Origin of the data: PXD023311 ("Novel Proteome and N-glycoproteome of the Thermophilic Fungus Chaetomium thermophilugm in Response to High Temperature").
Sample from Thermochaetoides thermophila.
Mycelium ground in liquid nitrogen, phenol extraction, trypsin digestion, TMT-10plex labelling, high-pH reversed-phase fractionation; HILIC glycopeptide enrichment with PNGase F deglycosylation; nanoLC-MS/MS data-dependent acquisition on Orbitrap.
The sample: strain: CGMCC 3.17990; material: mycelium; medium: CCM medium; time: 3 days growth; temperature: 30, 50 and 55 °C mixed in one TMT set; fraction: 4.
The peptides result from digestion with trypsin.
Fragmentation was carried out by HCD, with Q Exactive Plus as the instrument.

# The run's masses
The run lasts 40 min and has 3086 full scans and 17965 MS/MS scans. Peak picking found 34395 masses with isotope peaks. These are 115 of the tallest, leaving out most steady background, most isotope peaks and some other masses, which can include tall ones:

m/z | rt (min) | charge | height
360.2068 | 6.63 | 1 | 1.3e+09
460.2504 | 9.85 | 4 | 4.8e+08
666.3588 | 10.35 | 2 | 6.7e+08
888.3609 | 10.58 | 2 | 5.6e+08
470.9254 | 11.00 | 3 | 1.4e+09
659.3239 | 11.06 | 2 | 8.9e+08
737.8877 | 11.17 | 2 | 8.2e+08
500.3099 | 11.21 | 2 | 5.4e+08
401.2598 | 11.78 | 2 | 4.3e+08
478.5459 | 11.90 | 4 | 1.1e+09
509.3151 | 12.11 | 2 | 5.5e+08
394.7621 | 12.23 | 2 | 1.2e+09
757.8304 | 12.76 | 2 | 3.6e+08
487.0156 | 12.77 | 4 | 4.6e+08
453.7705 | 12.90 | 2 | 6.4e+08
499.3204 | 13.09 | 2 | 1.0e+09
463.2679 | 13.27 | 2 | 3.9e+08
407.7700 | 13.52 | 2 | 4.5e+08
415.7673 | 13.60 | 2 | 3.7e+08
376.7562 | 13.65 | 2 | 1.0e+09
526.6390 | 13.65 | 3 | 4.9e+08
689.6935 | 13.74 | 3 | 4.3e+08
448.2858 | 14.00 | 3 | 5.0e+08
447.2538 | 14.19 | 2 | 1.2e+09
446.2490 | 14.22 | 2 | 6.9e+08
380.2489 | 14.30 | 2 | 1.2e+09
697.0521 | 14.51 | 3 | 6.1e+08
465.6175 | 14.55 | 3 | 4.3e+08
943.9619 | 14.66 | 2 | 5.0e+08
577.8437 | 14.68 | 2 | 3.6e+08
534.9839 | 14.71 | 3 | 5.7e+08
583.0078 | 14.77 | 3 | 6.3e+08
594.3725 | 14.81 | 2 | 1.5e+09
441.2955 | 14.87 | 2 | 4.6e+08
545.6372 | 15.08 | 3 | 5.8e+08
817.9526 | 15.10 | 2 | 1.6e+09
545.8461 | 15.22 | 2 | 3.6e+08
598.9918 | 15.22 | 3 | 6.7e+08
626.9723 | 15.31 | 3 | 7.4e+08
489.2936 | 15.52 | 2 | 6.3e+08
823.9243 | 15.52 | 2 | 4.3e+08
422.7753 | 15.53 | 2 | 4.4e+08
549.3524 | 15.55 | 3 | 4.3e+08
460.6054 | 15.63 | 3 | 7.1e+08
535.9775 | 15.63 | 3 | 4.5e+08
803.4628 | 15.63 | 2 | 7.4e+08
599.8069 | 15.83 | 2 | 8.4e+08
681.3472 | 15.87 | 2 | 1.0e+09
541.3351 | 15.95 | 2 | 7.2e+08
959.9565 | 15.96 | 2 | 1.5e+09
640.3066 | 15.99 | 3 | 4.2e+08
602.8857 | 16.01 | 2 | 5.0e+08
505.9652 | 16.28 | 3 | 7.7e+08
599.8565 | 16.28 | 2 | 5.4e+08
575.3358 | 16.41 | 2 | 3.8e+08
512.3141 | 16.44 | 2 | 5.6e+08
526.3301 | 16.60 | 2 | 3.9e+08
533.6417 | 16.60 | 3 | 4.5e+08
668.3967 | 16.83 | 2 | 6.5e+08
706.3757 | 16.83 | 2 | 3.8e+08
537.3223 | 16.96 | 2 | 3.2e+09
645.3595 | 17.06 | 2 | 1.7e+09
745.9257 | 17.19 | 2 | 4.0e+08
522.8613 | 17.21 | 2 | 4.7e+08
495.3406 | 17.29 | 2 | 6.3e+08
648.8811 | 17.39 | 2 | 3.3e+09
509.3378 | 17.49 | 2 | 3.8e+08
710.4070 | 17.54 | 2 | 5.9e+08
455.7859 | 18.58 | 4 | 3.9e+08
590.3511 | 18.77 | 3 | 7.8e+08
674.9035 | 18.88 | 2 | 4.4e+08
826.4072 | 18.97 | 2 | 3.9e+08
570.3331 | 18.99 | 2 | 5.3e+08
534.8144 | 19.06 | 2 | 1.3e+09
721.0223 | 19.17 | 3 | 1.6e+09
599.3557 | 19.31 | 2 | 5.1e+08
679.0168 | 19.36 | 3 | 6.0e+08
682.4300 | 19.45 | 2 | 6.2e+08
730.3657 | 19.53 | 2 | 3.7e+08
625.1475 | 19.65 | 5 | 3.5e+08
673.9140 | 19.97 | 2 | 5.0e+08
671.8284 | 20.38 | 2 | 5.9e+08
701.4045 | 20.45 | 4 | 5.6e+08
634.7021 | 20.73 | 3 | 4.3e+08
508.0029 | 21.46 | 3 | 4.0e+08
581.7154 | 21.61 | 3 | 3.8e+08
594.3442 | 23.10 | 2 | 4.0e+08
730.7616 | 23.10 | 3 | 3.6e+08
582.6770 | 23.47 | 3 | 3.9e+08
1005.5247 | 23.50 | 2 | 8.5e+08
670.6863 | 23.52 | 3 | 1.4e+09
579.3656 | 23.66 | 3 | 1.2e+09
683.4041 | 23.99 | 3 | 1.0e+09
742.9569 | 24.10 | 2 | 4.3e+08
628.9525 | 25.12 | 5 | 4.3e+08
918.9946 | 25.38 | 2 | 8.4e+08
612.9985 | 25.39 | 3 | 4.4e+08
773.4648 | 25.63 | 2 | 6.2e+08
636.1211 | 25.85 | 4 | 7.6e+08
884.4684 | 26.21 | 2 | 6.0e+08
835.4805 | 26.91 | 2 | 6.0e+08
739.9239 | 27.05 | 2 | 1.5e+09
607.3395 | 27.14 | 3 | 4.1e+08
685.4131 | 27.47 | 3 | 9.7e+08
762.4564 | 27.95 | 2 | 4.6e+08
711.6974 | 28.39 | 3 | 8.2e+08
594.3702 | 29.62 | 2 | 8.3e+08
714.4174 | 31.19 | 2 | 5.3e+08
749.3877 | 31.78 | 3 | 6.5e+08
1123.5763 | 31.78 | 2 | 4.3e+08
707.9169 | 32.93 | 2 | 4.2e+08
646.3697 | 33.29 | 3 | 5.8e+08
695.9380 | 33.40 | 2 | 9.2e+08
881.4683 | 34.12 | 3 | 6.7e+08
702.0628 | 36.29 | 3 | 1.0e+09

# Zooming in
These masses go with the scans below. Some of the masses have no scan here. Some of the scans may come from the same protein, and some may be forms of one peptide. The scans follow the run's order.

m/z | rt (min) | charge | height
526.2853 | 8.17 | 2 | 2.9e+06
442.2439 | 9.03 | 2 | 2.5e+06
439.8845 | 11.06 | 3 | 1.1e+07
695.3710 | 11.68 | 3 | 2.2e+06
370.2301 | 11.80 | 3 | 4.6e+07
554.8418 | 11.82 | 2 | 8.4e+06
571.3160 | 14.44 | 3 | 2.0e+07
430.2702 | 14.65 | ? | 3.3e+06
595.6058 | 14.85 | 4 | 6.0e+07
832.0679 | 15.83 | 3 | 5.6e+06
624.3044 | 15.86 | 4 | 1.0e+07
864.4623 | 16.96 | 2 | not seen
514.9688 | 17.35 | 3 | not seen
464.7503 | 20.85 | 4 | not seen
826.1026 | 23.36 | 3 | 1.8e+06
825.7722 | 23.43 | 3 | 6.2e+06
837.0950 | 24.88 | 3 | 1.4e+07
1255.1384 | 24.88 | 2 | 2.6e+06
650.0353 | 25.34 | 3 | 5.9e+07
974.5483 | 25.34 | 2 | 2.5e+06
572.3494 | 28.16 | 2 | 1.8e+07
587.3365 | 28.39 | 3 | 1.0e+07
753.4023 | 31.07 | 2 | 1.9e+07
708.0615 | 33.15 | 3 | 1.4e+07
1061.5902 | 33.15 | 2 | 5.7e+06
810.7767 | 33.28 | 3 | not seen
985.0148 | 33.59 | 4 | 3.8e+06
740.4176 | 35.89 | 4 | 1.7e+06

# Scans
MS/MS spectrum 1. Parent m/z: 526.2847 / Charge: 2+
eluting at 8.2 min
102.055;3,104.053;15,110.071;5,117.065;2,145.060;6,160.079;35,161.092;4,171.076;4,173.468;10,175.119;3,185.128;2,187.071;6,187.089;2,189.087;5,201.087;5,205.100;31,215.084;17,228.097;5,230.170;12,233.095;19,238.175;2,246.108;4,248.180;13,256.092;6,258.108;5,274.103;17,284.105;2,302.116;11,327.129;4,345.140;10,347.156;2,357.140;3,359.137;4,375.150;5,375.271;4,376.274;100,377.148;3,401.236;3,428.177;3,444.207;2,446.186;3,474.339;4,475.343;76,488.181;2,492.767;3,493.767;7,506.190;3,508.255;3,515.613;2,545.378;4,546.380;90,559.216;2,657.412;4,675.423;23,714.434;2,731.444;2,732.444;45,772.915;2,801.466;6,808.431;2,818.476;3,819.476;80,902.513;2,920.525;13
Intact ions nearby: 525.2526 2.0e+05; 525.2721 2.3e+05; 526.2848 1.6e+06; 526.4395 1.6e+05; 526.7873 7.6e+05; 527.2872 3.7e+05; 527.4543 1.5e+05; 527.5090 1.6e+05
Ions assigned: y1 376.274; b3 274.103; immonium M 104.053; intact tag 230.170; b4 345.140; b3-H2O 256.092; b2 187.071; b4-H2O 327.129; a3 246.108; a1 102.055
Call: [Acetyl]-SGSAAIM[Oxidation]K[TMT6plex], probability 0.95
From: H/ACA ribonucleoprotein complex subunit CBF5 (CBF5, G0SGK0, Chaetomium thermophilum)

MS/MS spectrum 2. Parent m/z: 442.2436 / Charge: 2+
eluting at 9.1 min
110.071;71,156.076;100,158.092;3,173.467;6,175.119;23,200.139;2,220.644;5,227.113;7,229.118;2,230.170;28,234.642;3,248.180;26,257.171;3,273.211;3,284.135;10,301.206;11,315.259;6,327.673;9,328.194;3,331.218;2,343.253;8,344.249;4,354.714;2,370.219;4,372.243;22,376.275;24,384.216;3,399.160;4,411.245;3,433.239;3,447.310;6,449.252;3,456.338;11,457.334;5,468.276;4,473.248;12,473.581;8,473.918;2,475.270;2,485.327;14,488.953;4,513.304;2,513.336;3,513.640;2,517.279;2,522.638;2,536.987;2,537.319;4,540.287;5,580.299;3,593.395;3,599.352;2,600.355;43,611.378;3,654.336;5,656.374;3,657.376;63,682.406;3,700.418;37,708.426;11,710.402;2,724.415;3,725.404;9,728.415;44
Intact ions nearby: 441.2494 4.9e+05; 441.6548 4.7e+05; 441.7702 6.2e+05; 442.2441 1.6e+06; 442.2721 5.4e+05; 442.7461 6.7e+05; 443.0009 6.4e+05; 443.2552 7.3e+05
Ions assigned: y1 156.076; immonium H 110.071; b5 657.376; b6 728.415; b4 600.355; a6 700.418; intact tag 230.170; b2 372.243; b3 485.327; b1 301.206; y3 284.135; y2 227.113; a3 457.334; a2 344.249; y4 399.160; p-H2O++ 433.239; a1 273.211; b6-H2O 710.402; internal ID 229.118
Call: [TMT6plex]-AAIDGAH, probability 0.98
From: Putative RNA binding protein (CTHT_0073330, G0SHT8, Chaetomium thermophilum)

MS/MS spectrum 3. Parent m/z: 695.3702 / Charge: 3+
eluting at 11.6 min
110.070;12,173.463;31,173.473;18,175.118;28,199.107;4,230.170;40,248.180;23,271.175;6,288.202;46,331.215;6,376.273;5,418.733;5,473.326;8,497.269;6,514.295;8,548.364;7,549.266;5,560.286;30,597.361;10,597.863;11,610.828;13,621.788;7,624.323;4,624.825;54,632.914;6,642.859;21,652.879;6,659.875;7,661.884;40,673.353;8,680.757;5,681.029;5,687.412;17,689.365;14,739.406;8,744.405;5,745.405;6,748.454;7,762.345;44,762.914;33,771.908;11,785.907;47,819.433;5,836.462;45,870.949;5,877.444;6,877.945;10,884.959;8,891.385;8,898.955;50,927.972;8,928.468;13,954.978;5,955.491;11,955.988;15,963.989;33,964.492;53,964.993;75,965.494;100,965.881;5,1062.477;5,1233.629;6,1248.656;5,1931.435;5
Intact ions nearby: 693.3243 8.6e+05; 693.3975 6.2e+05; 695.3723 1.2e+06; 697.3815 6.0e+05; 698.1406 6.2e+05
Ions assigned: b7++ 624.825; b12++ 898.955; b10++ 785.907; y2 288.202; y7 836.462; b5 762.345; y9++ 661.884; intact tag 230.170; y11++ 762.914; b3 560.286; y1 175.118; b13++ M+1 955.988; p-H2O+++ 689.365; y8++ M+1 597.863; b13++ 955.491; y8++ 597.361; y13++ M+1 877.945; y4 514.295; b8++ 673.353; b6 891.385; y6 739.406; b1 331.215; y9-H2O++ 652.879; y4-NH3 497.269; y13++ 877.444; y2-NH3 271.175; y7-NH3 819.433; y7++ 418.733; b7 1248.656; internal PPQPE 549.266
Call: [TMT6plex]-TNDSDEK[TMT6plex]PPQPEIR, probability 0.99
From: Oxidation resistance protein 1 (CTHT_0048460, G0SB07, Chaetomium thermophilum)

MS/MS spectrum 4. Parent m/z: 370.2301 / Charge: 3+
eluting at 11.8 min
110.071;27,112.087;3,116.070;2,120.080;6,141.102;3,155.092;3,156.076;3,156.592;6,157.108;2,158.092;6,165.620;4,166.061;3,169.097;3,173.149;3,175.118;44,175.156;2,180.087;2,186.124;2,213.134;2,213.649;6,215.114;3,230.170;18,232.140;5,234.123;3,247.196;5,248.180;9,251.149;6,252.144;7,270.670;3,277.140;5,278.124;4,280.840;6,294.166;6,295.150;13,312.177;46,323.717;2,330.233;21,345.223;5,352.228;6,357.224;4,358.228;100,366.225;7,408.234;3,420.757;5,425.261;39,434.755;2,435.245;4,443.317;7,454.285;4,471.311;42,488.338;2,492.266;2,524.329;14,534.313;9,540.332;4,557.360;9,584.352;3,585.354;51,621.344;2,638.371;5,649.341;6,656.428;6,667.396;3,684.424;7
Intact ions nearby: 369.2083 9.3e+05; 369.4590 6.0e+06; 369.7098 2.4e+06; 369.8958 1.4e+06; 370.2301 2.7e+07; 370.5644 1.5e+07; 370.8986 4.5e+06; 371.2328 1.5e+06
Ions assigned: b1 358.228; b3 585.354; y2 312.177; y1 175.118; b2 471.311; y3 425.261; immonium H 110.071; a1 330.233; intact tag 230.170; y4 524.329; y2-NH3 295.150; a3 557.360; a2 443.317; b4 684.424; y1-NH3 158.092; y2-H2O 294.166; internal IH 251.149; a4 656.428; y2++ 156.592; y5 638.371; b2-NH3 454.285; y3-NH3 408.234; b4-NH3 667.396; immonium R-NH3 112.087; y1-H2O 157.108; y5-NH3 621.344; y3++ 213.134
Call: [TMT6plex]-QLNVIHR, probability 0.99
From: Ribosomal protein L15 (CTHT_0002100, G0RZ88, Chaetomium thermophilum)

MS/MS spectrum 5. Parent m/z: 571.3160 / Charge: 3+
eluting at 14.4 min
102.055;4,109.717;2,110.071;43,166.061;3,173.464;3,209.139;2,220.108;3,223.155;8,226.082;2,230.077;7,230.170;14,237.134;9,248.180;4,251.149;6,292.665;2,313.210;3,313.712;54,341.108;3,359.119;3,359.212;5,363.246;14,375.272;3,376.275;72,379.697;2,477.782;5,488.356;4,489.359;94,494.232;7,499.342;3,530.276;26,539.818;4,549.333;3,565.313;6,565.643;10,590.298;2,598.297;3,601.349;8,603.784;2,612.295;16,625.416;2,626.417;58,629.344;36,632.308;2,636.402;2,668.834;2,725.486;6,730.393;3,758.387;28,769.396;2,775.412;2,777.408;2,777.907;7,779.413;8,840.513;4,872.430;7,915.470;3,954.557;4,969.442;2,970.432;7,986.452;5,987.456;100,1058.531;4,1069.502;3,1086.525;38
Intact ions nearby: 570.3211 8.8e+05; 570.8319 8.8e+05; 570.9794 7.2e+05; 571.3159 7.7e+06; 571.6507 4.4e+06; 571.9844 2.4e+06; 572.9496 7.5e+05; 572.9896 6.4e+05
Ions assigned: b7 987.456; y2 489.359; y1 376.275; y3 626.417; y3++ 313.712; immonium H 110.071; b8 1086.525; b4 629.344; b5 758.387; b3 530.276; b9++ 612.295; intact tag 230.170; y4++ 363.246; p-NH3+++ 565.643; internal VH 237.134; a4 601.349; internal HI-CO 223.155; b6 872.430; internal ND 230.077; b7-NH3 970.432; y4 725.486; p-H2O+++ 565.313; internal HI 251.149; y6++ 477.782; b1 359.212; y6 954.557; a8 1058.531; immonium E 102.055; y5 840.513; internal END 359.119; a5 730.393; b8-NH3 1069.502; internal END-H2O 341.108; b10++ 668.834; b7-H2O 969.442; b9-NH3++ 603.784; internal VH-CO 209.139
Call: [TMT6plex]-EGNVENDVHIK[TMT6plex], probability 0.99
From: RNA binding protein (CTHT_0023360, G0S4S5, Chaetomium thermophilum)

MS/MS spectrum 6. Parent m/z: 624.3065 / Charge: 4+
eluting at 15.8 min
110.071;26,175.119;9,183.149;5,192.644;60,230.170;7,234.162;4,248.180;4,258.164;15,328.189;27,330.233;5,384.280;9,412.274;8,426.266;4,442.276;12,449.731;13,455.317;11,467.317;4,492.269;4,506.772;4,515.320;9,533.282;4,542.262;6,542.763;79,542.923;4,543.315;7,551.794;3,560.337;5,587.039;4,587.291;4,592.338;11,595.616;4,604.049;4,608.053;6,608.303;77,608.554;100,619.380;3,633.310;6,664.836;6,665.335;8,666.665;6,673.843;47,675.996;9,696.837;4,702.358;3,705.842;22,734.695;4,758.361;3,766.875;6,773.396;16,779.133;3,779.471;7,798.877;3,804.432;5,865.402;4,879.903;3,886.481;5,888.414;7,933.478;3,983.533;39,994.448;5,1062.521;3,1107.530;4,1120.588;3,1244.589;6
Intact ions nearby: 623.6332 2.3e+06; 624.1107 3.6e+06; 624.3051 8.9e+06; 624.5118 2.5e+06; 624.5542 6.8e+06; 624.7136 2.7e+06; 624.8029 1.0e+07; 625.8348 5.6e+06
Ions assigned: p-CH4SO++++ M+1 608.554; b8++ 542.763; p-CH4SO++++ 608.303; y11-CH4SO++ 673.843; b4++ 328.189; y11++ 705.842; b6++ 449.731; b16+++ 675.996; y1 175.119; intact tag 230.170; y13-CH4SO++ 766.875; b15+++ 633.310; y7-CH4SO 804.432; b2-NH3 426.266; b12+++ 542.923; b14+++ 595.616; y11-H2O++ 696.837; y4-CH4SO 533.282; y8-CH4SO 933.478; y13++ 798.877; y9-CH4SO 1062.521
Call: [TMT6plex]-GRPDQDADQREESALQM[Oxidation]FR, probability 0.90
From: Actin-related protein 2/3 complex subunit (CTHT_0054040, G0SBL8, Chaetomium thermophilum)

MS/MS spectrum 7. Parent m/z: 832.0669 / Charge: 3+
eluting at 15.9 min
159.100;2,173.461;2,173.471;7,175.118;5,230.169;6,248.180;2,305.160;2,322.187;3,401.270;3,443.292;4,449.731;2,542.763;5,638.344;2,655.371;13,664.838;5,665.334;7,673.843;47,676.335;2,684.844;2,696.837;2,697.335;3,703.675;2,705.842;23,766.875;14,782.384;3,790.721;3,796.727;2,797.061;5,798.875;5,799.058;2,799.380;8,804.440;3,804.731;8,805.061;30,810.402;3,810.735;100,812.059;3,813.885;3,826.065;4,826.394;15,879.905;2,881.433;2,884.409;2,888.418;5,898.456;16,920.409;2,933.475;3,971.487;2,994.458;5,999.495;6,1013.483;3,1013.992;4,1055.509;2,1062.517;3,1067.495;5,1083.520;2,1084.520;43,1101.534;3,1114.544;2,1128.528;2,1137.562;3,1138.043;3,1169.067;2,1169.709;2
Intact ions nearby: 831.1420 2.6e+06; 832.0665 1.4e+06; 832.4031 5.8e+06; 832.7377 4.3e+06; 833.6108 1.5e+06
Same neutral mass as scan 6, at another charge and at about the same time. Recurring here: that scan's b6++, b8++, y1, y11++ and y13++.
Ions assigned: p-CH4SO+++ 810.735; y11-CH4SO++ 673.843; b8 1084.520; y11++ 705.842; b6 898.456; p-NH3+++ 826.394; y13-CH4SO++ 766.875; b4 655.371; y13++ M+1 799.380; intact tag 230.169; y15-CH4SO++ 888.418; y1 175.118; y13++ 798.875; b8-NH3 1067.495; b8++ 542.763; b2 443.292; b16++ M+1 1013.992; p-H2O+++ 826.065; y9-CH4SO 1062.517; y7-CH4SO 804.440; y11-NH3++ 697.335; y8-CH4SO 933.475; b16++ 1013.483; y2 322.187; b12++ 813.885; y15++ 920.409; b4-NH3 638.344; b6-NH3 881.433; b10++ 684.844; y2-NH3 305.160; y11-H2O++ 696.837; b14-NH3++ 884.409; b10-NH3++ 676.335; b6++ 449.731
Call: [TMT6plex]-GRPDQDADQREESALQM[Oxidation]FR, probability 0.99
From: Actin-related protein 2/3 complex subunit (CTHT_0054040, G0SBL8, Chaetomium thermophilum)

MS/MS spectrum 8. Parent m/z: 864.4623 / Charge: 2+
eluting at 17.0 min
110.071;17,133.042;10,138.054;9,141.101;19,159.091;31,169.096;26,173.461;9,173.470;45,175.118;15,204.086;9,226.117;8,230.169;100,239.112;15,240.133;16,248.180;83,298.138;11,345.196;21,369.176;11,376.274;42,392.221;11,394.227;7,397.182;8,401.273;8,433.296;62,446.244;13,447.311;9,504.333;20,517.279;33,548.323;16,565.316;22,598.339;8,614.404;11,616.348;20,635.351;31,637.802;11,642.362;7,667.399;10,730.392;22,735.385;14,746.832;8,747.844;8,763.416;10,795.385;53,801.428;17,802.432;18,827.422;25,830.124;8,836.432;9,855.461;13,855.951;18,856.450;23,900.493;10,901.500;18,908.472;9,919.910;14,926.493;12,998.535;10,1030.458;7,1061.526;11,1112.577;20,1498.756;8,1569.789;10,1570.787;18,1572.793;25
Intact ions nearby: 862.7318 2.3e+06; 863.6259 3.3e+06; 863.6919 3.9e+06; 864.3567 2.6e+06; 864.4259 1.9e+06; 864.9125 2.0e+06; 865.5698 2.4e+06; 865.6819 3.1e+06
Ions assigned: intact tag 230.169; y1 376.274; b3 517.279; y5 827.422; b5 730.392; b1 345.196; y3 504.333; b4 616.348; b6 M+1 802.432; b7 M+1 901.500; b6 801.428; b2 446.244; y6 926.493; y4 667.399; immonium C(cam) 133.042; b7 900.493; y2 447.311; b4-H2O 598.339
Call: [TMT6plex]-DTAVNAVC[Carbamidomethyl]YGAK[TMT6plex] as its M+1 isotope, probability 0.99
From: H/ACA ribonucleoprotein complex subunit CBF5 (CBF5, G0SGK0, Chaetomium thermophilum)

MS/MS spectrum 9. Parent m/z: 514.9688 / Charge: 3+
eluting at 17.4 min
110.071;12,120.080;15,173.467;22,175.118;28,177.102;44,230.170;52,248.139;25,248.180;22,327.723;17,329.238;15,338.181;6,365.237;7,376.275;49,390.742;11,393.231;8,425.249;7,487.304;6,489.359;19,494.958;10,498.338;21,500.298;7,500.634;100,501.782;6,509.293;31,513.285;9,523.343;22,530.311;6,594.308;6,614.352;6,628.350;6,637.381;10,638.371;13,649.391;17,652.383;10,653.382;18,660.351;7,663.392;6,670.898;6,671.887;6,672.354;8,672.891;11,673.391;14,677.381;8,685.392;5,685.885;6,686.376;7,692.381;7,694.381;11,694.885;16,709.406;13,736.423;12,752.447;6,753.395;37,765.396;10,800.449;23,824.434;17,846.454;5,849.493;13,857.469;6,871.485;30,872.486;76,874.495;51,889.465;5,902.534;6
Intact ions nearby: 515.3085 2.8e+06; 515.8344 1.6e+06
Ions assigned: y6-H2O 872.486; intact tag 230.170; y1 376.275; b3 523.343; y2 489.359; b4 M+1 653.382; y3 649.391; b1 329.238; b5 709.406; y4 736.423; b4 652.383
Call: [TMT6plex]-VPPEGPSC[Carbamidomethyl]LK[TMT6plex] as its M+1 isotope, probability 0.90
From: Phospho-2-dehydro-3-deoxyheptonate aldolase (CTHT_0044960, G0S988, Chaetomium thermophilum)

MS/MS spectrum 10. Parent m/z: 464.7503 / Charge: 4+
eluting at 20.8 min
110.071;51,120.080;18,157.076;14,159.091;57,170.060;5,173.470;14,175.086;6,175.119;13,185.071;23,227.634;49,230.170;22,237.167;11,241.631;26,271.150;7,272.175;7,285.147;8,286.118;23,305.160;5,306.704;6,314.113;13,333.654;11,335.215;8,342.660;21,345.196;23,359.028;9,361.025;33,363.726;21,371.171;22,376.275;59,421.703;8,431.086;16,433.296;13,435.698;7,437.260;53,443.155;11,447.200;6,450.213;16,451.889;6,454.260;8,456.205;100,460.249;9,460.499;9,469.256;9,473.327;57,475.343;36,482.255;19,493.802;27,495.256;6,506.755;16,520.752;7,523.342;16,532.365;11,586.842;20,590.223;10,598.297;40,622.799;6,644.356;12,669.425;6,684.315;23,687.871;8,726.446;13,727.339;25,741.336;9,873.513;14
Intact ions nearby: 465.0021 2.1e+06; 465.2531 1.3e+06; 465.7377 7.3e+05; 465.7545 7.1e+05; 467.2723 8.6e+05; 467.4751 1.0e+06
Ions assigned: y1 376.275; immonium W 159.091; y5++ 437.260; immonium H 110.071; y2 475.343; y6++ 493.802; b2++ 241.631; b1 345.196; b4 684.315; intact tag 230.170; y4++ 363.726; b4++ 342.660; y7++ 586.842; b2 482.255; immonium F 120.080; y5 873.513; y4 726.446; y8++ 644.356; b4-H2O++ 333.654; p-H2O++++ 460.249; p-NH3++++ 460.499; y3++ 335.215; y9++ 687.871; b3++ 285.147; a2 454.260; b5++ 435.698; y3 669.425
Call: [TMT6plex]-DHSDWIFGH[Carbamidomethyl]VK[TMT6plex], probability 0.75
From: Lipocalin-like domain-containing protein (CTHT_0053430, G0SDY3, Chaetomium thermophilum), if the peptide is right

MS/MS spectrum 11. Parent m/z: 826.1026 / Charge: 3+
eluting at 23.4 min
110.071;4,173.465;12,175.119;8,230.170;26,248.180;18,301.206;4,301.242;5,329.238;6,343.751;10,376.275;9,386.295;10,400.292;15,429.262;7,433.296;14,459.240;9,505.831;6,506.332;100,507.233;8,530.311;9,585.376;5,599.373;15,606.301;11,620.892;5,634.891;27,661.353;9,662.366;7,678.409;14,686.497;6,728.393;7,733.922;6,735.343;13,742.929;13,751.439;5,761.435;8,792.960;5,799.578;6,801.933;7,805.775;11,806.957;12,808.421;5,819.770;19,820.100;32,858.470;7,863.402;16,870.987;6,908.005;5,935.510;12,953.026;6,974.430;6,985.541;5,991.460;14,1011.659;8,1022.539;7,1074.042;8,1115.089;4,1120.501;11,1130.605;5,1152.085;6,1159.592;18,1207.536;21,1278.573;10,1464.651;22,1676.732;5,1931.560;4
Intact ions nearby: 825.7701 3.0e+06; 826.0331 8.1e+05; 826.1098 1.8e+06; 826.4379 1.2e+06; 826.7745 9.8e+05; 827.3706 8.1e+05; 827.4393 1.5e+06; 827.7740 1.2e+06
Ions assigned: b5++ 506.332; p-NH3+++ 820.100; b7++ 634.891; intact tag 230.170; y12 1464.651; y10 1207.536; p-H2O+++ 819.770; y7 863.402; b3++ 400.292; b6++ 599.373; b8++ 678.409; y8 991.460; b9++ 742.929; y6 735.343; b10++ 806.957; b12++ 935.510; y5 606.301; y9 1120.501; b2++ 343.751; y11 1278.573; y4 507.233; y1 175.119; b5 1011.659; y16++ 1074.042; b3 799.578; b9-H2O++ 733.922; b11++ 870.987; b1 329.238; y8-NH3 974.430; b2 686.497; y14 1676.732; a1 301.242
Call: [TMT6plex]-VK[TMT6plex]LPDWASEQQEVTC[Carbamidomethyl]AR as its M+1 isotope, probability 0.99
From: Dolichyl-phosphate-mannose--protein mannosyltransferase (CTHT_0011540, G0S0X1, Chaetomium thermophilum)

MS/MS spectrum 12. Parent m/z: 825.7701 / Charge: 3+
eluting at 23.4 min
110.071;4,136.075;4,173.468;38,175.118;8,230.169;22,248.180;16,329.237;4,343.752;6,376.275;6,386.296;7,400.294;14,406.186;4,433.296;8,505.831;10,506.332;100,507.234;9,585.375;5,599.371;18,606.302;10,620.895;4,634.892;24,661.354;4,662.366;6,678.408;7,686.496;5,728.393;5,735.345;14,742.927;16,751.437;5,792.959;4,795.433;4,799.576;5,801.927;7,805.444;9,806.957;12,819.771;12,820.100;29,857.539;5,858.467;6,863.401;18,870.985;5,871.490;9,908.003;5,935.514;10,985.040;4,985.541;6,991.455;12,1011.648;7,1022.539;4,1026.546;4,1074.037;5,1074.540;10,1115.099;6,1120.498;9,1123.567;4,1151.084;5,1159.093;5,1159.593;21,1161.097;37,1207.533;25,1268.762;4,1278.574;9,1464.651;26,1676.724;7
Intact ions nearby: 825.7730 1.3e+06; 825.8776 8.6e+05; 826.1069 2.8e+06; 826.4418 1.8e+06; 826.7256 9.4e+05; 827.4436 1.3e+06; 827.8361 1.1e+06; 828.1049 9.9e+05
Ions assigned: b5++ 506.332; p-NH3+++ 820.100; y12 1464.651; y10 1207.533; b7++ 634.892; intact tag 230.169; y7 863.401; b6++ 599.371; b9++ 742.927; y6 735.345; b3++ 400.294; y8 991.455; b10++ 806.957; p-H2O+++ 819.771; y5 606.302; b12++ 935.514; y16++ M+1 1074.540; y4 507.234; b11++ M+1 871.490; y11 1278.574; y9 1120.498; y1 175.118; y14 1676.724; b8++ 678.408; b5 1011.648; b2++ 343.752; b13++ M+1 985.541; b11++ 870.985; y16++ 1074.037; b2 686.496; b3 799.576; b1 329.237; b13++ 985.040; y3 406.186; b7 1268.762
Call: [TMT6plex]-VK[TMT6plex]LPDWASEQQEVTC[Carbamidomethyl]AR, probability 0.99
From: Dolichyl-phosphate-mannose--protein mannosyltransferase (CTHT_0011540, G0S0X1, Chaetomium thermophilum)

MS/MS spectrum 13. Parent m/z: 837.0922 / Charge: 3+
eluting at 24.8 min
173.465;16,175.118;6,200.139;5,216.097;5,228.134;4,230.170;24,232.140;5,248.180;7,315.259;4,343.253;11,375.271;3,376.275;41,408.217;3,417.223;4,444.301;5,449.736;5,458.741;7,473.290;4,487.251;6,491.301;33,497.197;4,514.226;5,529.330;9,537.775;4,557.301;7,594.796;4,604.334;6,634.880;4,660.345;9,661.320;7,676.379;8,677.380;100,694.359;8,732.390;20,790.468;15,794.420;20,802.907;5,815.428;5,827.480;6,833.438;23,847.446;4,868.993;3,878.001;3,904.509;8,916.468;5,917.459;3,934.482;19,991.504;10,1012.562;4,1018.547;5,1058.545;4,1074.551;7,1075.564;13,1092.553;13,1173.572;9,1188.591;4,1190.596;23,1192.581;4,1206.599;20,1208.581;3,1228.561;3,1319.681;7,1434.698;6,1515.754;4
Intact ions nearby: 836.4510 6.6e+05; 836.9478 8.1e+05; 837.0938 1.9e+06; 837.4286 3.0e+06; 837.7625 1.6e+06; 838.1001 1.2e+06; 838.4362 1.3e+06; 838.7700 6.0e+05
Ions assigned: y3 677.380; y1 376.275; y2 491.301; intact tag 230.170; b5 833.438; y8 1190.596; b9 1206.599; b4 732.390; b6 934.482; y4 790.468; b8 1092.553; y7 1075.564; b1 343.253; b7 991.504; y8-NH3 1173.572; y5 904.509; b10 1319.681; b8-H2O 1074.551; b11 1434.698; b3 604.334; b6-H2O 916.468; b2 444.301; internal TN 216.097; b5-H2O 815.428; y6 1018.547; internal NI-CO 200.139; y2-H2O 473.290; b9-H2O 1188.591; y7-NH3 1058.545; a1 315.259; internal NI 228.134; b6-NH3 917.459
Call: [TMT6plex]-ITC[Carbamidomethyl]QTTGTNIN[Deamidated]GNNIWDK[TMT6plex], probability 0.99
From: N-acetylmuramoyl-L-alanine amidase (CTHT_0004320, G0RZV3, Chaetomium thermophilum)

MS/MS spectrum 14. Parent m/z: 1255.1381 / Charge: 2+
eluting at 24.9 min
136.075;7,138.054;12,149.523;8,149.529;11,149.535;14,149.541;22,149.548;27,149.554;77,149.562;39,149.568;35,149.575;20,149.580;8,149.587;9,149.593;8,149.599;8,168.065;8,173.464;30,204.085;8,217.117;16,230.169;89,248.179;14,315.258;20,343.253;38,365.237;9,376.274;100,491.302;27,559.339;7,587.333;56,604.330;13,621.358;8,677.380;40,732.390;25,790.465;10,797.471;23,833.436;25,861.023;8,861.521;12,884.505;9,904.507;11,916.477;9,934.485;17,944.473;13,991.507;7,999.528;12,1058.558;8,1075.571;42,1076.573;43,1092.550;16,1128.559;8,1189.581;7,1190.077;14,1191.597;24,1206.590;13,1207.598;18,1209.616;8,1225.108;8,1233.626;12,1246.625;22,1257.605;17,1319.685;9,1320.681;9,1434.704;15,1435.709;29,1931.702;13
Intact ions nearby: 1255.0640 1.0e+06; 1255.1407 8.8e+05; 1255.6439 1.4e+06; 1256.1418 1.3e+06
Same neutral mass as scan 13, at another charge and at about the same time. Shared peaks include that scan's b10, b11, y1, y2, y3, y4, y5 and y7.
Ions assigned: y1 376.274; intact tag 230.169; y7 M+1 1076.573; y7 1075.571; y3 677.380; b1 343.253; y2 491.302; b4 732.390; b5 833.436; p-NH3++ 1246.625; a1 315.258; b9 M+1 1207.598; b6 934.485; b8 1092.550; b11 1434.704; b3 604.330; b9 1206.590; y15-H2O++ 944.473; y5 904.507; y4 790.465; b6-H2O 916.477; b10 1319.685; b10 M+1 1320.681; b7 991.507
Call: [TMT6plex]-ITC[Carbamidomethyl]QTTGTNIN[Deamidated]GNNIWDK[TMT6plex], probability 0.99
From: N-acetylmuramoyl-L-alanine amidase (CTHT_0004320, G0RZV3, Chaetomium thermophilum)

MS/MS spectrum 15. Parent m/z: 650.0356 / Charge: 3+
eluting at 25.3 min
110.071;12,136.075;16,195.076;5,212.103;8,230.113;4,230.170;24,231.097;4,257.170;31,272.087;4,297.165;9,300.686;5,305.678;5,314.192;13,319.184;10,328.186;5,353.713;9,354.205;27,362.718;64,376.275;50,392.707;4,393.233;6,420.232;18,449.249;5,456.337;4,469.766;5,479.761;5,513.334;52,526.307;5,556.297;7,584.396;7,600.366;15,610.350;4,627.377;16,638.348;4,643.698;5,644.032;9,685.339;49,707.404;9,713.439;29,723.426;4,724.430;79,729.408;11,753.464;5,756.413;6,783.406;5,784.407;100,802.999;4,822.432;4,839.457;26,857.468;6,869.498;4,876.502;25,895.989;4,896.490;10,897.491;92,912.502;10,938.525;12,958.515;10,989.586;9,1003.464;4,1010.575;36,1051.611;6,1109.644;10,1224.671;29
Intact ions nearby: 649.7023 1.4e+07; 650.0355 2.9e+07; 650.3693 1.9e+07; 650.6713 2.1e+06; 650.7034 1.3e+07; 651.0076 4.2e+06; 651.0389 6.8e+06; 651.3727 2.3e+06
Ions assigned: b4 784.407; b5 897.491; y4 724.430; y4++ 362.718; y2 513.334; y1 376.275; b3 685.339; b6 1010.575; y2++ 257.170; b8 1224.671; y4-NH3++ 354.205; y5 839.457; intact tag 230.170; y5++ 420.232; immonium Y 136.075; y3 627.377; y3++ 314.192; y6 938.525; immonium H 110.071; b7 1109.644; y4-NH3 707.404; p-H2O+++ 644.032; internal PN 212.103; b2 556.297; b1 393.233; a4 756.413; y7 1051.611; y3-NH3++ 305.678; internal LVD 328.186; y6++ 469.766; y7++ 526.307; y5-NH3 822.432; a5 869.498; y3-NH3 610.350
Call: [TMT6plex]-YYEVILVDPNHK[TMT6plex], probability 0.99
From: Ribosomal protein L15 (CTHT_0002100, G0RZ88, Chaetomium thermophilum)

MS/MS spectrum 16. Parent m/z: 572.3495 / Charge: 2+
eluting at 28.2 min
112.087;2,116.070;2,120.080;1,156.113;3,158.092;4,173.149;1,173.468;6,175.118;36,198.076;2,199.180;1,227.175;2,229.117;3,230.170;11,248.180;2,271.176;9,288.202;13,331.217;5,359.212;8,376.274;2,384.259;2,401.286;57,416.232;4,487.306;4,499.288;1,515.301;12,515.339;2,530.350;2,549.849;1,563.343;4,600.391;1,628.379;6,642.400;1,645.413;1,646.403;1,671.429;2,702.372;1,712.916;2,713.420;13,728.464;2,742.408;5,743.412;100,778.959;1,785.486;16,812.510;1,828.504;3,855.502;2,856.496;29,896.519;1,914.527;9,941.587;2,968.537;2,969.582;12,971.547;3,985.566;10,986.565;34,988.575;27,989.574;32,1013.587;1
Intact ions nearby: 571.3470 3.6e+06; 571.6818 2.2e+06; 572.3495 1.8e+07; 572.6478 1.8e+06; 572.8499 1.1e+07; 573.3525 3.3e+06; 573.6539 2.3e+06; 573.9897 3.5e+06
Ions assigned: b5 743.412; y3 401.286; y1 175.118; b6 856.496; y7 785.486; y2 288.202; b3 515.301; b7 969.582; intact tag 230.170; y2-NH3 271.176; b1 359.212; b4 628.379; a1 331.217; b2 416.232; y1-NH3 158.092; p-H2O++ 563.343; a3 487.306; a6 828.504; internal LD 229.117; a7 941.587; y3-NH3 384.259; immonium R-NH3 112.087; internal IL 227.175; y6 728.464; internal IL-CO 199.180; y4-NH3 499.288; a4 600.391
Call: [TMT6plex]-EGVLDILR, probability 0.99
From: Pyrimidine-specific carbamoyl phosphate synthase-aspartate carbamoyl transferase (CTHT_0032600, G0S583, Chaetomium thermophilum)

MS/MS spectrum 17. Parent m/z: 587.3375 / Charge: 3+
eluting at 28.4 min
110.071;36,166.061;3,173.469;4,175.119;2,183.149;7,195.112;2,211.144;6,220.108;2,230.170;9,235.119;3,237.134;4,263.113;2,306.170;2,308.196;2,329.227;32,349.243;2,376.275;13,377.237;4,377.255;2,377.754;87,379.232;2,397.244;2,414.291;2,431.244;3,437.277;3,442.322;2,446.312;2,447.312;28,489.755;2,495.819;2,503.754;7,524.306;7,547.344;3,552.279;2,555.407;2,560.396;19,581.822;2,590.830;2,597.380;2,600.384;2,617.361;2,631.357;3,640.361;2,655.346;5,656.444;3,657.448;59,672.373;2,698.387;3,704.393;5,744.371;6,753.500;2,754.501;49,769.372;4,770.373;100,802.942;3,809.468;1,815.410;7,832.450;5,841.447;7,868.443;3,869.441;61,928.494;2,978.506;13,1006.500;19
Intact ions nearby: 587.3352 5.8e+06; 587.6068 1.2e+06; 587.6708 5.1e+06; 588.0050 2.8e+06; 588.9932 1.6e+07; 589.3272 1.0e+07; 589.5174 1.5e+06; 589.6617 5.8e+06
Ions assigned: b4 770.373; y5++ 377.754; b5 869.441; y4 657.448; y5 754.501; immonium H 110.071; y4++ 329.227; y2 447.312; y3 560.396; b6 1006.500; a6 978.506; y1 376.275; intact tag 230.170; b2 524.306; b6++ 503.754; internal PL-CO 183.149; a5 841.447; internal PL 211.144; b3 655.346; internal VH 237.134; b1 377.237; internal HP 235.119; internal PP 195.112; y7++ 495.819; internal PPL 308.196; b7++ 552.279; internal PPLA 379.232; a1 349.243
Call: [TMT6plex]-FFMDVHPPLAK[TMT6plex], probability 0.99
From: Dolichyl-phosphate-mannose--protein mannosyltransferase (CTHT_0011540, G0S0X1, Chaetomium thermophilum)
Probable co-eluting peptide: [TMT6plex]-SNPTDALQSIISER, charge 3, m/z 587.32; its peaks: y1 175.119; b2 431.244; y5 617.361; y6 704.393; b5 744.371; b6 815.410; y7 832.450; b7 928.494

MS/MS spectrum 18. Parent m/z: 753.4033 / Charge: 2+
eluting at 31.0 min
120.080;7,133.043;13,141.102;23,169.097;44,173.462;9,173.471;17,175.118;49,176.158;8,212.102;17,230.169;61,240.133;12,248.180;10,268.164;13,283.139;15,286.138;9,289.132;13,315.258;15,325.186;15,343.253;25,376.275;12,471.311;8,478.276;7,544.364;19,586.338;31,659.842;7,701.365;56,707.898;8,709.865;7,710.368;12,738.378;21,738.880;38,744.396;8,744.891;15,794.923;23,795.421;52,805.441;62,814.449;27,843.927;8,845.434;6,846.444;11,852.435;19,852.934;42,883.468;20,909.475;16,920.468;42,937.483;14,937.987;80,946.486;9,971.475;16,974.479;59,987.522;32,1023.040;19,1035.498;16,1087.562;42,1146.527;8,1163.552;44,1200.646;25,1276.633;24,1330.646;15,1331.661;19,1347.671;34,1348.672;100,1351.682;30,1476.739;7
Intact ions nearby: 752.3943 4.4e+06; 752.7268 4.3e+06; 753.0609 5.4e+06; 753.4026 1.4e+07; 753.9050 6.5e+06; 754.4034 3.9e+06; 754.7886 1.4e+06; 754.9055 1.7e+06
Ions assigned: y6 805.441; intact tag 230.169; b6 974.479; b4 701.365; y1 175.118; y9 1163.552; y7 920.468; b7 1087.562; b3 586.338; b5 814.449; b1 343.253; b8 1200.646; y8 1035.498; a1 315.258; p-NH3++ 744.891; y2-NH3 289.132; immonium C(cam) 133.043; a6 946.486; b2 471.311; p-H2O++ 744.396; y9-NH3 1146.527
Call: [TMT6plex]-LQDDLC[Carbamidomethyl]IIMR, probability 0.99
From: Phospho-2-dehydro-3-deoxyheptonate aldolase (CTHT_0044960, G0S988, Chaetomium thermophilum)

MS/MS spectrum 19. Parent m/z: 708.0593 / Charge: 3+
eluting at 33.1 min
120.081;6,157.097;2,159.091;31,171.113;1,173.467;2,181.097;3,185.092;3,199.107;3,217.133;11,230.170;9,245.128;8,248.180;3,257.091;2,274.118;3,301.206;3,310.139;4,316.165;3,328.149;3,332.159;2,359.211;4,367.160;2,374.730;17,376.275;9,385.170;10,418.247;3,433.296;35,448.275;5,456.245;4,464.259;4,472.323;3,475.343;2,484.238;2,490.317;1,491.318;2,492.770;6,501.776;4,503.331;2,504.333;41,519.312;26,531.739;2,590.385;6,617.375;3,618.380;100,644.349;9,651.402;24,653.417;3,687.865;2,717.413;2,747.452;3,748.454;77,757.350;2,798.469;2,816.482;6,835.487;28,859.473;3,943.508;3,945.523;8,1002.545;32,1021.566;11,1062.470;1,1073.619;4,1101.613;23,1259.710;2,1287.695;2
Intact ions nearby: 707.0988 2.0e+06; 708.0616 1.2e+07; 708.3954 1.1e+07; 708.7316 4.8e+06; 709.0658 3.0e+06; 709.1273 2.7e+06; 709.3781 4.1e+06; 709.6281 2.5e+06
Ions assigned: b4 618.380; y5 748.454; y3 504.333; y2 433.296; b8 1002.545; immonium W 159.091; y6 835.487; b3 519.312; y4 651.402; b9 1101.613; y5++ 374.730; internal PF-CO 217.133; y7 1021.566; internal PTEG 385.170; y1 376.275; intact tag 230.170; internal PF 245.128; b7 945.523; a4 590.385; immonium F 120.081; b6 816.482; b2 448.275; a9 1073.619; internal PTE-H2O 310.139; internal PT 199.107; y6++ 418.247; internal PTE 328.149; internal PFA 316.165; b1 301.206; internal PT-H2O 181.097; internal WS 274.118; internal SP 185.092; internal PTEGV 484.238; b6-H2O 798.469; internal GV 157.097; internal SPF 332.159; a3 491.318; b10 1287.695; internal AV 171.113
Call: [TMT6plex]-AFAVPTEGVWSPFAGK[TMT6plex], probability 0.99
From: Pyrimidine-specific carbamoyl phosphate synthase-aspartate carbamoyl transferase (CTHT_0032600, G0S583, Chaetomium thermophilum)

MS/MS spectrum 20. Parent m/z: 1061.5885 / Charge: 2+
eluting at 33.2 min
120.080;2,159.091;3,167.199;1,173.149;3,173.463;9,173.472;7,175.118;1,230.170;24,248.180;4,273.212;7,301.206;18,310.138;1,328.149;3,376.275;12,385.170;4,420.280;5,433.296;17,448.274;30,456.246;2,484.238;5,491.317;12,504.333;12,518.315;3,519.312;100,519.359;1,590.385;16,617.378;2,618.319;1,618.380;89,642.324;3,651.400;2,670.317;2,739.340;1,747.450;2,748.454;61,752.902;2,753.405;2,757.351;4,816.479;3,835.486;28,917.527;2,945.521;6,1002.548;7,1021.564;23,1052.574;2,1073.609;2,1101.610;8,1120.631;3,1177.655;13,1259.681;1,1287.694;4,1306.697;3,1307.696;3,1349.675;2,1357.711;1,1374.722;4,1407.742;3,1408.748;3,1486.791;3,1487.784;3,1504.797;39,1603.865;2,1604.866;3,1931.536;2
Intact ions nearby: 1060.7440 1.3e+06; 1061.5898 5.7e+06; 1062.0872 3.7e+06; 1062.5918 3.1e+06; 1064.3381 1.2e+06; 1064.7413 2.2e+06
Same neutral mass as scan 19, at another charge and at about the same time. The peaks in common include scan 19's b10, y1, y2, y3, y4, y5, y6 and y7.
Ions assigned: b3 519.312; b4 618.380; y5 748.454; y12 1504.797; b2 448.274; y6 835.486; intact tag 230.170; y7 1021.564; b1 301.206; y2 433.296; a4 590.385; y9 1177.655; y3 504.333; a3 491.317; y1 376.275; b9 1101.610; a1 273.212; b8 1002.548; b7 945.521; a2 420.280; internal PTEGV 484.238; b11 1374.722; b10 1287.694; internal PTEG 385.170; y10 M+1 1307.696; immonium W 159.091; y10 1306.697; y11 M+1 1408.748; y11 1407.742; b6 816.479; y8 1120.631; y13 M+1 1604.866; y12-H2O M+1 1487.784; y12-H2O 1486.791; internal PTE 328.149; internal PTEGVW 670.317; y4 651.400; y13 1603.865; y12++ M+1 753.405; y12++ 752.902; a9 1073.609; immonium F 120.080; p-H2O++ 1052.574; a7 917.527; internal PTE-H2O 310.138
Call: [TMT6plex]-AFAVPTEGVWSPFAGK[TMT6plex], probability 0.99
From: Pyrimidine-specific carbamoyl phosphate synthase-aspartate carbamoyl transferase (CTHT_0032600, G0S583, Chaetomium thermophilum)

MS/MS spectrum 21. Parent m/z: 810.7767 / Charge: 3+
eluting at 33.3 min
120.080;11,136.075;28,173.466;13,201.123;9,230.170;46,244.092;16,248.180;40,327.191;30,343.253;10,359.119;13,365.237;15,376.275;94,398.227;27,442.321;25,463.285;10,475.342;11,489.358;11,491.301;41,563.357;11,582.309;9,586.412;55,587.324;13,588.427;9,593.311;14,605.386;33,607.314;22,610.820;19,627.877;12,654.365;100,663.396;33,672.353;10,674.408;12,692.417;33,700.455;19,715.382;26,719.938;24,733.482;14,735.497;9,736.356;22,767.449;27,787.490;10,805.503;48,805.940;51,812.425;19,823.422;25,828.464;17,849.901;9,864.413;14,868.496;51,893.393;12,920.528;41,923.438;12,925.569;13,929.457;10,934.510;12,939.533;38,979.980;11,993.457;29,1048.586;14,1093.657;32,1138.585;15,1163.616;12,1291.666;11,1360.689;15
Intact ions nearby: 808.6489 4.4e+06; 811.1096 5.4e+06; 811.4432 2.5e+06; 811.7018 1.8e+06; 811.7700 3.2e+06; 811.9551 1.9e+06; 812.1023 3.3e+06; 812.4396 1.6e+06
Ions assigned: y3 654.365; y1 376.275; y5 868.496; b5 805.503; intact tag 230.170; y2 491.301; b6 920.528; y6 939.533; b4 692.417; b3 605.386; immonium Y 136.075; y4 767.449; b2 442.321; internal DQ 244.092; b11-H2O 1360.689; b7 1048.586; internal DQD 359.119; b4-H2O 674.408; b8 1163.616; b10 1291.666; b5-H2O 787.490; b1 343.253; internal SL 201.123
Call: [TMT6plex]-LVYSLDQDGASLATLYDK[TMT6plex], probability 0.99
From: Oxidation resistance protein 1 (CTHT_0048460, G0SB07, Chaetomium thermophilum)

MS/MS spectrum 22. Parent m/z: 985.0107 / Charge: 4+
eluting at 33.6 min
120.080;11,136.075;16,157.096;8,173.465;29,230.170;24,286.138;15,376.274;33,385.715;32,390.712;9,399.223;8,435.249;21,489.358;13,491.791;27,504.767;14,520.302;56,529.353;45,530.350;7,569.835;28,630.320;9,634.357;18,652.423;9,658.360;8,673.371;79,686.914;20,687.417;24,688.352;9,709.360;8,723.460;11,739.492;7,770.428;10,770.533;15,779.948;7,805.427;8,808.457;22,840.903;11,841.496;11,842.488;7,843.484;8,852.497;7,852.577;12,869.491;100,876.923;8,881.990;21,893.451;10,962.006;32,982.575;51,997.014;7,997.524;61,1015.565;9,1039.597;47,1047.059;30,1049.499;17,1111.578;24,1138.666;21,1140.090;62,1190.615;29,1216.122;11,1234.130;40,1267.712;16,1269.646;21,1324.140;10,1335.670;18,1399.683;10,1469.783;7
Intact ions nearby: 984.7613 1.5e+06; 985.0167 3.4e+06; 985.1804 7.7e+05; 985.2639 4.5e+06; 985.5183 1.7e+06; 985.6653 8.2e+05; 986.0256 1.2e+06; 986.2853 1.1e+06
Ions assigned: b7 869.491; b5 673.371; y16++ 1140.090; y13++ 997.524; y9+++ 520.302; b8 982.575; b9 1039.597; y18++ 1234.130; y1 376.274; y12++ 962.006; y14++ 1047.059; y17++ 1190.615; y15++ 1111.578; y7++ M+1 687.417; intact tag 230.170; y10++ 808.457; b10 1138.666; y11++ 881.990; y19++ 1269.646; y7++ 686.914; b11 1267.712; immonium Y 136.075; internal GVE 286.138; y2 489.358; immonium F 120.080; a7 841.496; y4 723.460; b6 770.428; y21++ 1399.683; y6 1015.565; y3 652.423; internal GV 157.096; internal LGVE 399.223; y9++ 779.948; y5 852.497; b13 1469.783
Call: [TMT6plex]-LSGADPVLGVEMASTGEVAC[Carbamidomethyl]FGADK[TMT6plex]YEAYLK[TMT6plex] as its M+1 isotope, probability 0.99
From: Pyrimidine-specific carbamoyl phosphate synthase-aspartate carbamoyl transferase (CTHT_0032600, G0S583, Chaetomium thermophilum)

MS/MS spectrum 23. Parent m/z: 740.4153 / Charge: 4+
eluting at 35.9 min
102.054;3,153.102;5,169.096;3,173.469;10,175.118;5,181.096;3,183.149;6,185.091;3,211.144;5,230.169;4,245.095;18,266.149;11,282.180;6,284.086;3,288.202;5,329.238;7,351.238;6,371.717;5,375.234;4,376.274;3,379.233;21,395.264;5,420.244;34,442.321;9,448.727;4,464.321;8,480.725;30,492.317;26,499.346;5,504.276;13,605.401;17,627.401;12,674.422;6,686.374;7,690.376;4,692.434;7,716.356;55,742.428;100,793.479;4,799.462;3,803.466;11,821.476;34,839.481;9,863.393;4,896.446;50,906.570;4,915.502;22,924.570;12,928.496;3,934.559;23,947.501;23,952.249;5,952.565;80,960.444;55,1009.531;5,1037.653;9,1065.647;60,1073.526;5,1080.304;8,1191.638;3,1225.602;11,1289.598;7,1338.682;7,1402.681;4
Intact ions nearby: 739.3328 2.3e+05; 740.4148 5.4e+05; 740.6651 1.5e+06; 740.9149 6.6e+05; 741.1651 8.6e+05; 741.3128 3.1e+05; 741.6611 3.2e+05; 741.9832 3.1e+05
Ions assigned: b5 742.428; b7 952.565; b8 1065.647; y6 716.356; y8 960.444; y8-CH4SO 896.446; b6-H2O 821.476; y8++ 480.725; internal PPALL 492.317; y17++ 947.501; b7-H2O 934.559; y17-CH4SO++ 915.502; internal IPPA 379.233; internal PM[Oxidation] 245.095; internal PPALLI 605.401; y4 504.276; b4 627.401; a7 924.570; y11-CH4SO 1225.602; internal PPA 266.149; a8 1037.653; b6 839.481; b2 442.321; y11 1289.598; b1 329.238; y12-CH4SO 1338.682; internal PL-CO 183.149; internal PAL 282.180; internal PALL 395.264; y2 288.202; b3 499.346; y9-CH4SO 1009.531; y9 1073.526; internal PL 211.144; y1 175.118; y7 863.393; y8-CH4SO++ 448.727; y3 375.234; intact tag 230.169; y12 1402.681; internal PA 169.096; immonium E 102.054
Call: [TMT6plex]-VLGQDPLIPPALLISEIPM[Oxidation]PDESLR, probability 0.99
From: Phospho-2-dehydro-3-deoxyheptonate aldolase (CTHT_0044960, G0S988, Chaetomium thermophilum)

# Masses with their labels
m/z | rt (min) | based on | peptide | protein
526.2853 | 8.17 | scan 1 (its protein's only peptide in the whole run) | [Acetyl]-SGSAAIM[Oxidation]K[TMT6plex] | CBF5 (rests on one peptide)
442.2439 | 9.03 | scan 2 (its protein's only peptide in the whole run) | [TMT6plex]-AAIDGAH | Putative RNA binding protein (G0SHT8) (rests on one peptide)
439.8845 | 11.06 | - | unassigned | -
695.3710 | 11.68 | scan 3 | [TMT6plex]-TNDSDEK[TMT6plex]PPQPEIR | Oxidation resistance protein 1 (G0SB07)
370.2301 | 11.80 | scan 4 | [TMT6plex]-QLNVIHR | Ribosomal protein L15 (G0RZ88)
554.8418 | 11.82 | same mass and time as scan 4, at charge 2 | [TMT6plex]-QLNVIHR | Ribosomal protein L15 (G0RZ88)
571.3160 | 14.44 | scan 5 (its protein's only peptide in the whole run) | [TMT6plex]-EGNVENDVHIK[TMT6plex] | RNA binding protein (G0S4S5) (rests on one peptide)
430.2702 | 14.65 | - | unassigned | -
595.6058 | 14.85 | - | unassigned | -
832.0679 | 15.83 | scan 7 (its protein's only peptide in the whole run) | [TMT6plex]-GRPDQDADQREESALQM[Oxidation]FR | Actin-related protein 2/3 complex subunit (G0SBL8) (rests on one peptide)
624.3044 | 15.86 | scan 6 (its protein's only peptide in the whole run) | [TMT6plex]-GRPDQDADQREESALQM[Oxidation]FR | Actin-related protein 2/3 complex subunit (G0SBL8) (rests on one peptide)
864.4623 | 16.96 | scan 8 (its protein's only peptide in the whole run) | [TMT6plex]-DTAVNAVC[Carbamidomethyl]YGAK[TMT6plex] as its M+1 isotope | CBF5 (rests on one peptide)
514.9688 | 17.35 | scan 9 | [TMT6plex]-VPPEGPSC[Carbamidomethyl]LK[TMT6plex] as its M+1 isotope | Phospho-2-dehydro-3-deoxyheptonate aldolase (G0S988)
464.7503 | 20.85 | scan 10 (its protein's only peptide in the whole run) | [TMT6plex]-DHSDWIFGH[Carbamidomethyl]VK[TMT6plex] (uncertain) | Lipocalin-like domain-containing protein (G0SDY3), if the peptide is right (rests on one peptide)
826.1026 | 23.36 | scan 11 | [TMT6plex]-VK[TMT6plex]LPDWASEQQEVTC[Carbamidomethyl]AR as its M+1 isotope | Dolichyl-phosphate-mannose--protein mannosyltransferase (G0S0X1)
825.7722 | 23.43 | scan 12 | [TMT6plex]-VK[TMT6plex]LPDWASEQQEVTC[Carbamidomethyl]AR | Dolichyl-phosphate-mannose--protein mannosyltransferase (G0S0X1)
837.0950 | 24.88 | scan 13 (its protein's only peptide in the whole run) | [TMT6plex]-ITC[Carbamidomethyl]QTTGTNIN[Deamidated]GNNIWDK[TMT6plex] | N-acetylmuramoyl-L-alanine amidase (G0RZV3) (rests on one peptide)
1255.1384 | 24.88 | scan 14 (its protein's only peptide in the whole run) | [TMT6plex]-ITC[Carbamidomethyl]QTTGTNIN[Deamidated]GNNIWDK[TMT6plex] | N-acetylmuramoyl-L-alanine amidase (G0RZV3) (rests on one peptide)
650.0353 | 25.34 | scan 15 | [TMT6plex]-YYEVILVDPNHK[TMT6plex] | Ribosomal protein L15 (G0RZ88)
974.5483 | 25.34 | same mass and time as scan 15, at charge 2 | [TMT6plex]-YYEVILVDPNHK[TMT6plex] | Ribosomal protein L15 (G0RZ88)
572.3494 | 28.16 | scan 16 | [TMT6plex]-EGVLDILR | Pyrimidine-specific carbamoyl phosphate synthase-aspartate carbamoyl transferase (G0S583)
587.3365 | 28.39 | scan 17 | [TMT6plex]-FFMDVHPPLAK[TMT6plex] | Dolichyl-phosphate-mannose--protein mannosyltransferase (G0S0X1)
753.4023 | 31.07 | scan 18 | [TMT6plex]-LQDDLC[Carbamidomethyl]IIMR | Phospho-2-dehydro-3-deoxyheptonate aldolase (G0S988)
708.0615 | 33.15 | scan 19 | [TMT6plex]-AFAVPTEGVWSPFAGK[TMT6plex] | Pyrimidine-specific carbamoyl phosphate synthase-aspartate carbamoyl transferase (G0S583)
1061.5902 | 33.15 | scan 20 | [TMT6plex]-AFAVPTEGVWSPFAGK[TMT6plex] | Pyrimidine-specific carbamoyl phosphate synthase-aspartate carbamoyl transferase (G0S583)
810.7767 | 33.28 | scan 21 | [TMT6plex]-LVYSLDQDGASLATLYDK[TMT6plex] | Oxidation resistance protein 1 (G0SB07)
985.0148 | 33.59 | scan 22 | [TMT6plex]-LSGADPVLGVEMASTGEVAC[Carbamidomethyl]FGADK[TMT6plex]YEAYLK[TMT6plex] as its M+1 isotope | Pyrimidine-specific carbamoyl phosphate synthase-aspartate carbamoyl transferase (G0S583)
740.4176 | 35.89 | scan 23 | [TMT6plex]-VLGQDPLIPPALLISEIPM[Oxidation]PDESLR | Phospho-2-dehydro-3-deoxyheptonate aldolase (G0S988)

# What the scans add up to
- Scans 1 and 8: 2 peptides of H/ACA ribonucleoprotein complex subunit CBF5 (CBF5, G0SGK0, Chaetomium thermophilum). These scans cover residues 2-9 and 286-297 of its 483 residues.
- Scans 3 and 21: 2 peptides of Oxidation resistance protein 1 (CTHT_0048460, G0SB07, Chaetomium thermophilum). These scans cover residues 149-166 and 221-234 of its 307 residues.
- Scans 4 and 15: 2 peptides of Ribosomal protein L15 (CTHT_0002100, G0RZ88, Chaetomium thermophilum). These scans cover residues 32-38 and 129-140 of its 203 residues.
- Scans 9, 18 and 23: 3 peptides of Phospho-2-dehydro-3-deoxyheptonate aldolase (CTHT_0044960, G0S988, Chaetomium thermophilum). These scans cover residues 16-40, 89-98 and 319-328 of its 377 residues.
- Scans 11, 12 and 17: 2 peptides of Dolichyl-phosphate-mannose--protein mannosyltransferase (CTHT_0011540, G0S0X1, Chaetomium thermophilum). These scans cover residues 99-109 and 509-525 of its 959 residues.
- Scans 16, 19, 20 and 22: 3 peptides of Pyrimidine-specific carbamoyl phosphate synthase-aspartate carbamoyl transferase (CTHT_0032600, G0S583, Chaetomium thermophilum). These scans cover residues 1336-1366, 1807-1822 and 1983-1990 of its 2253 residues.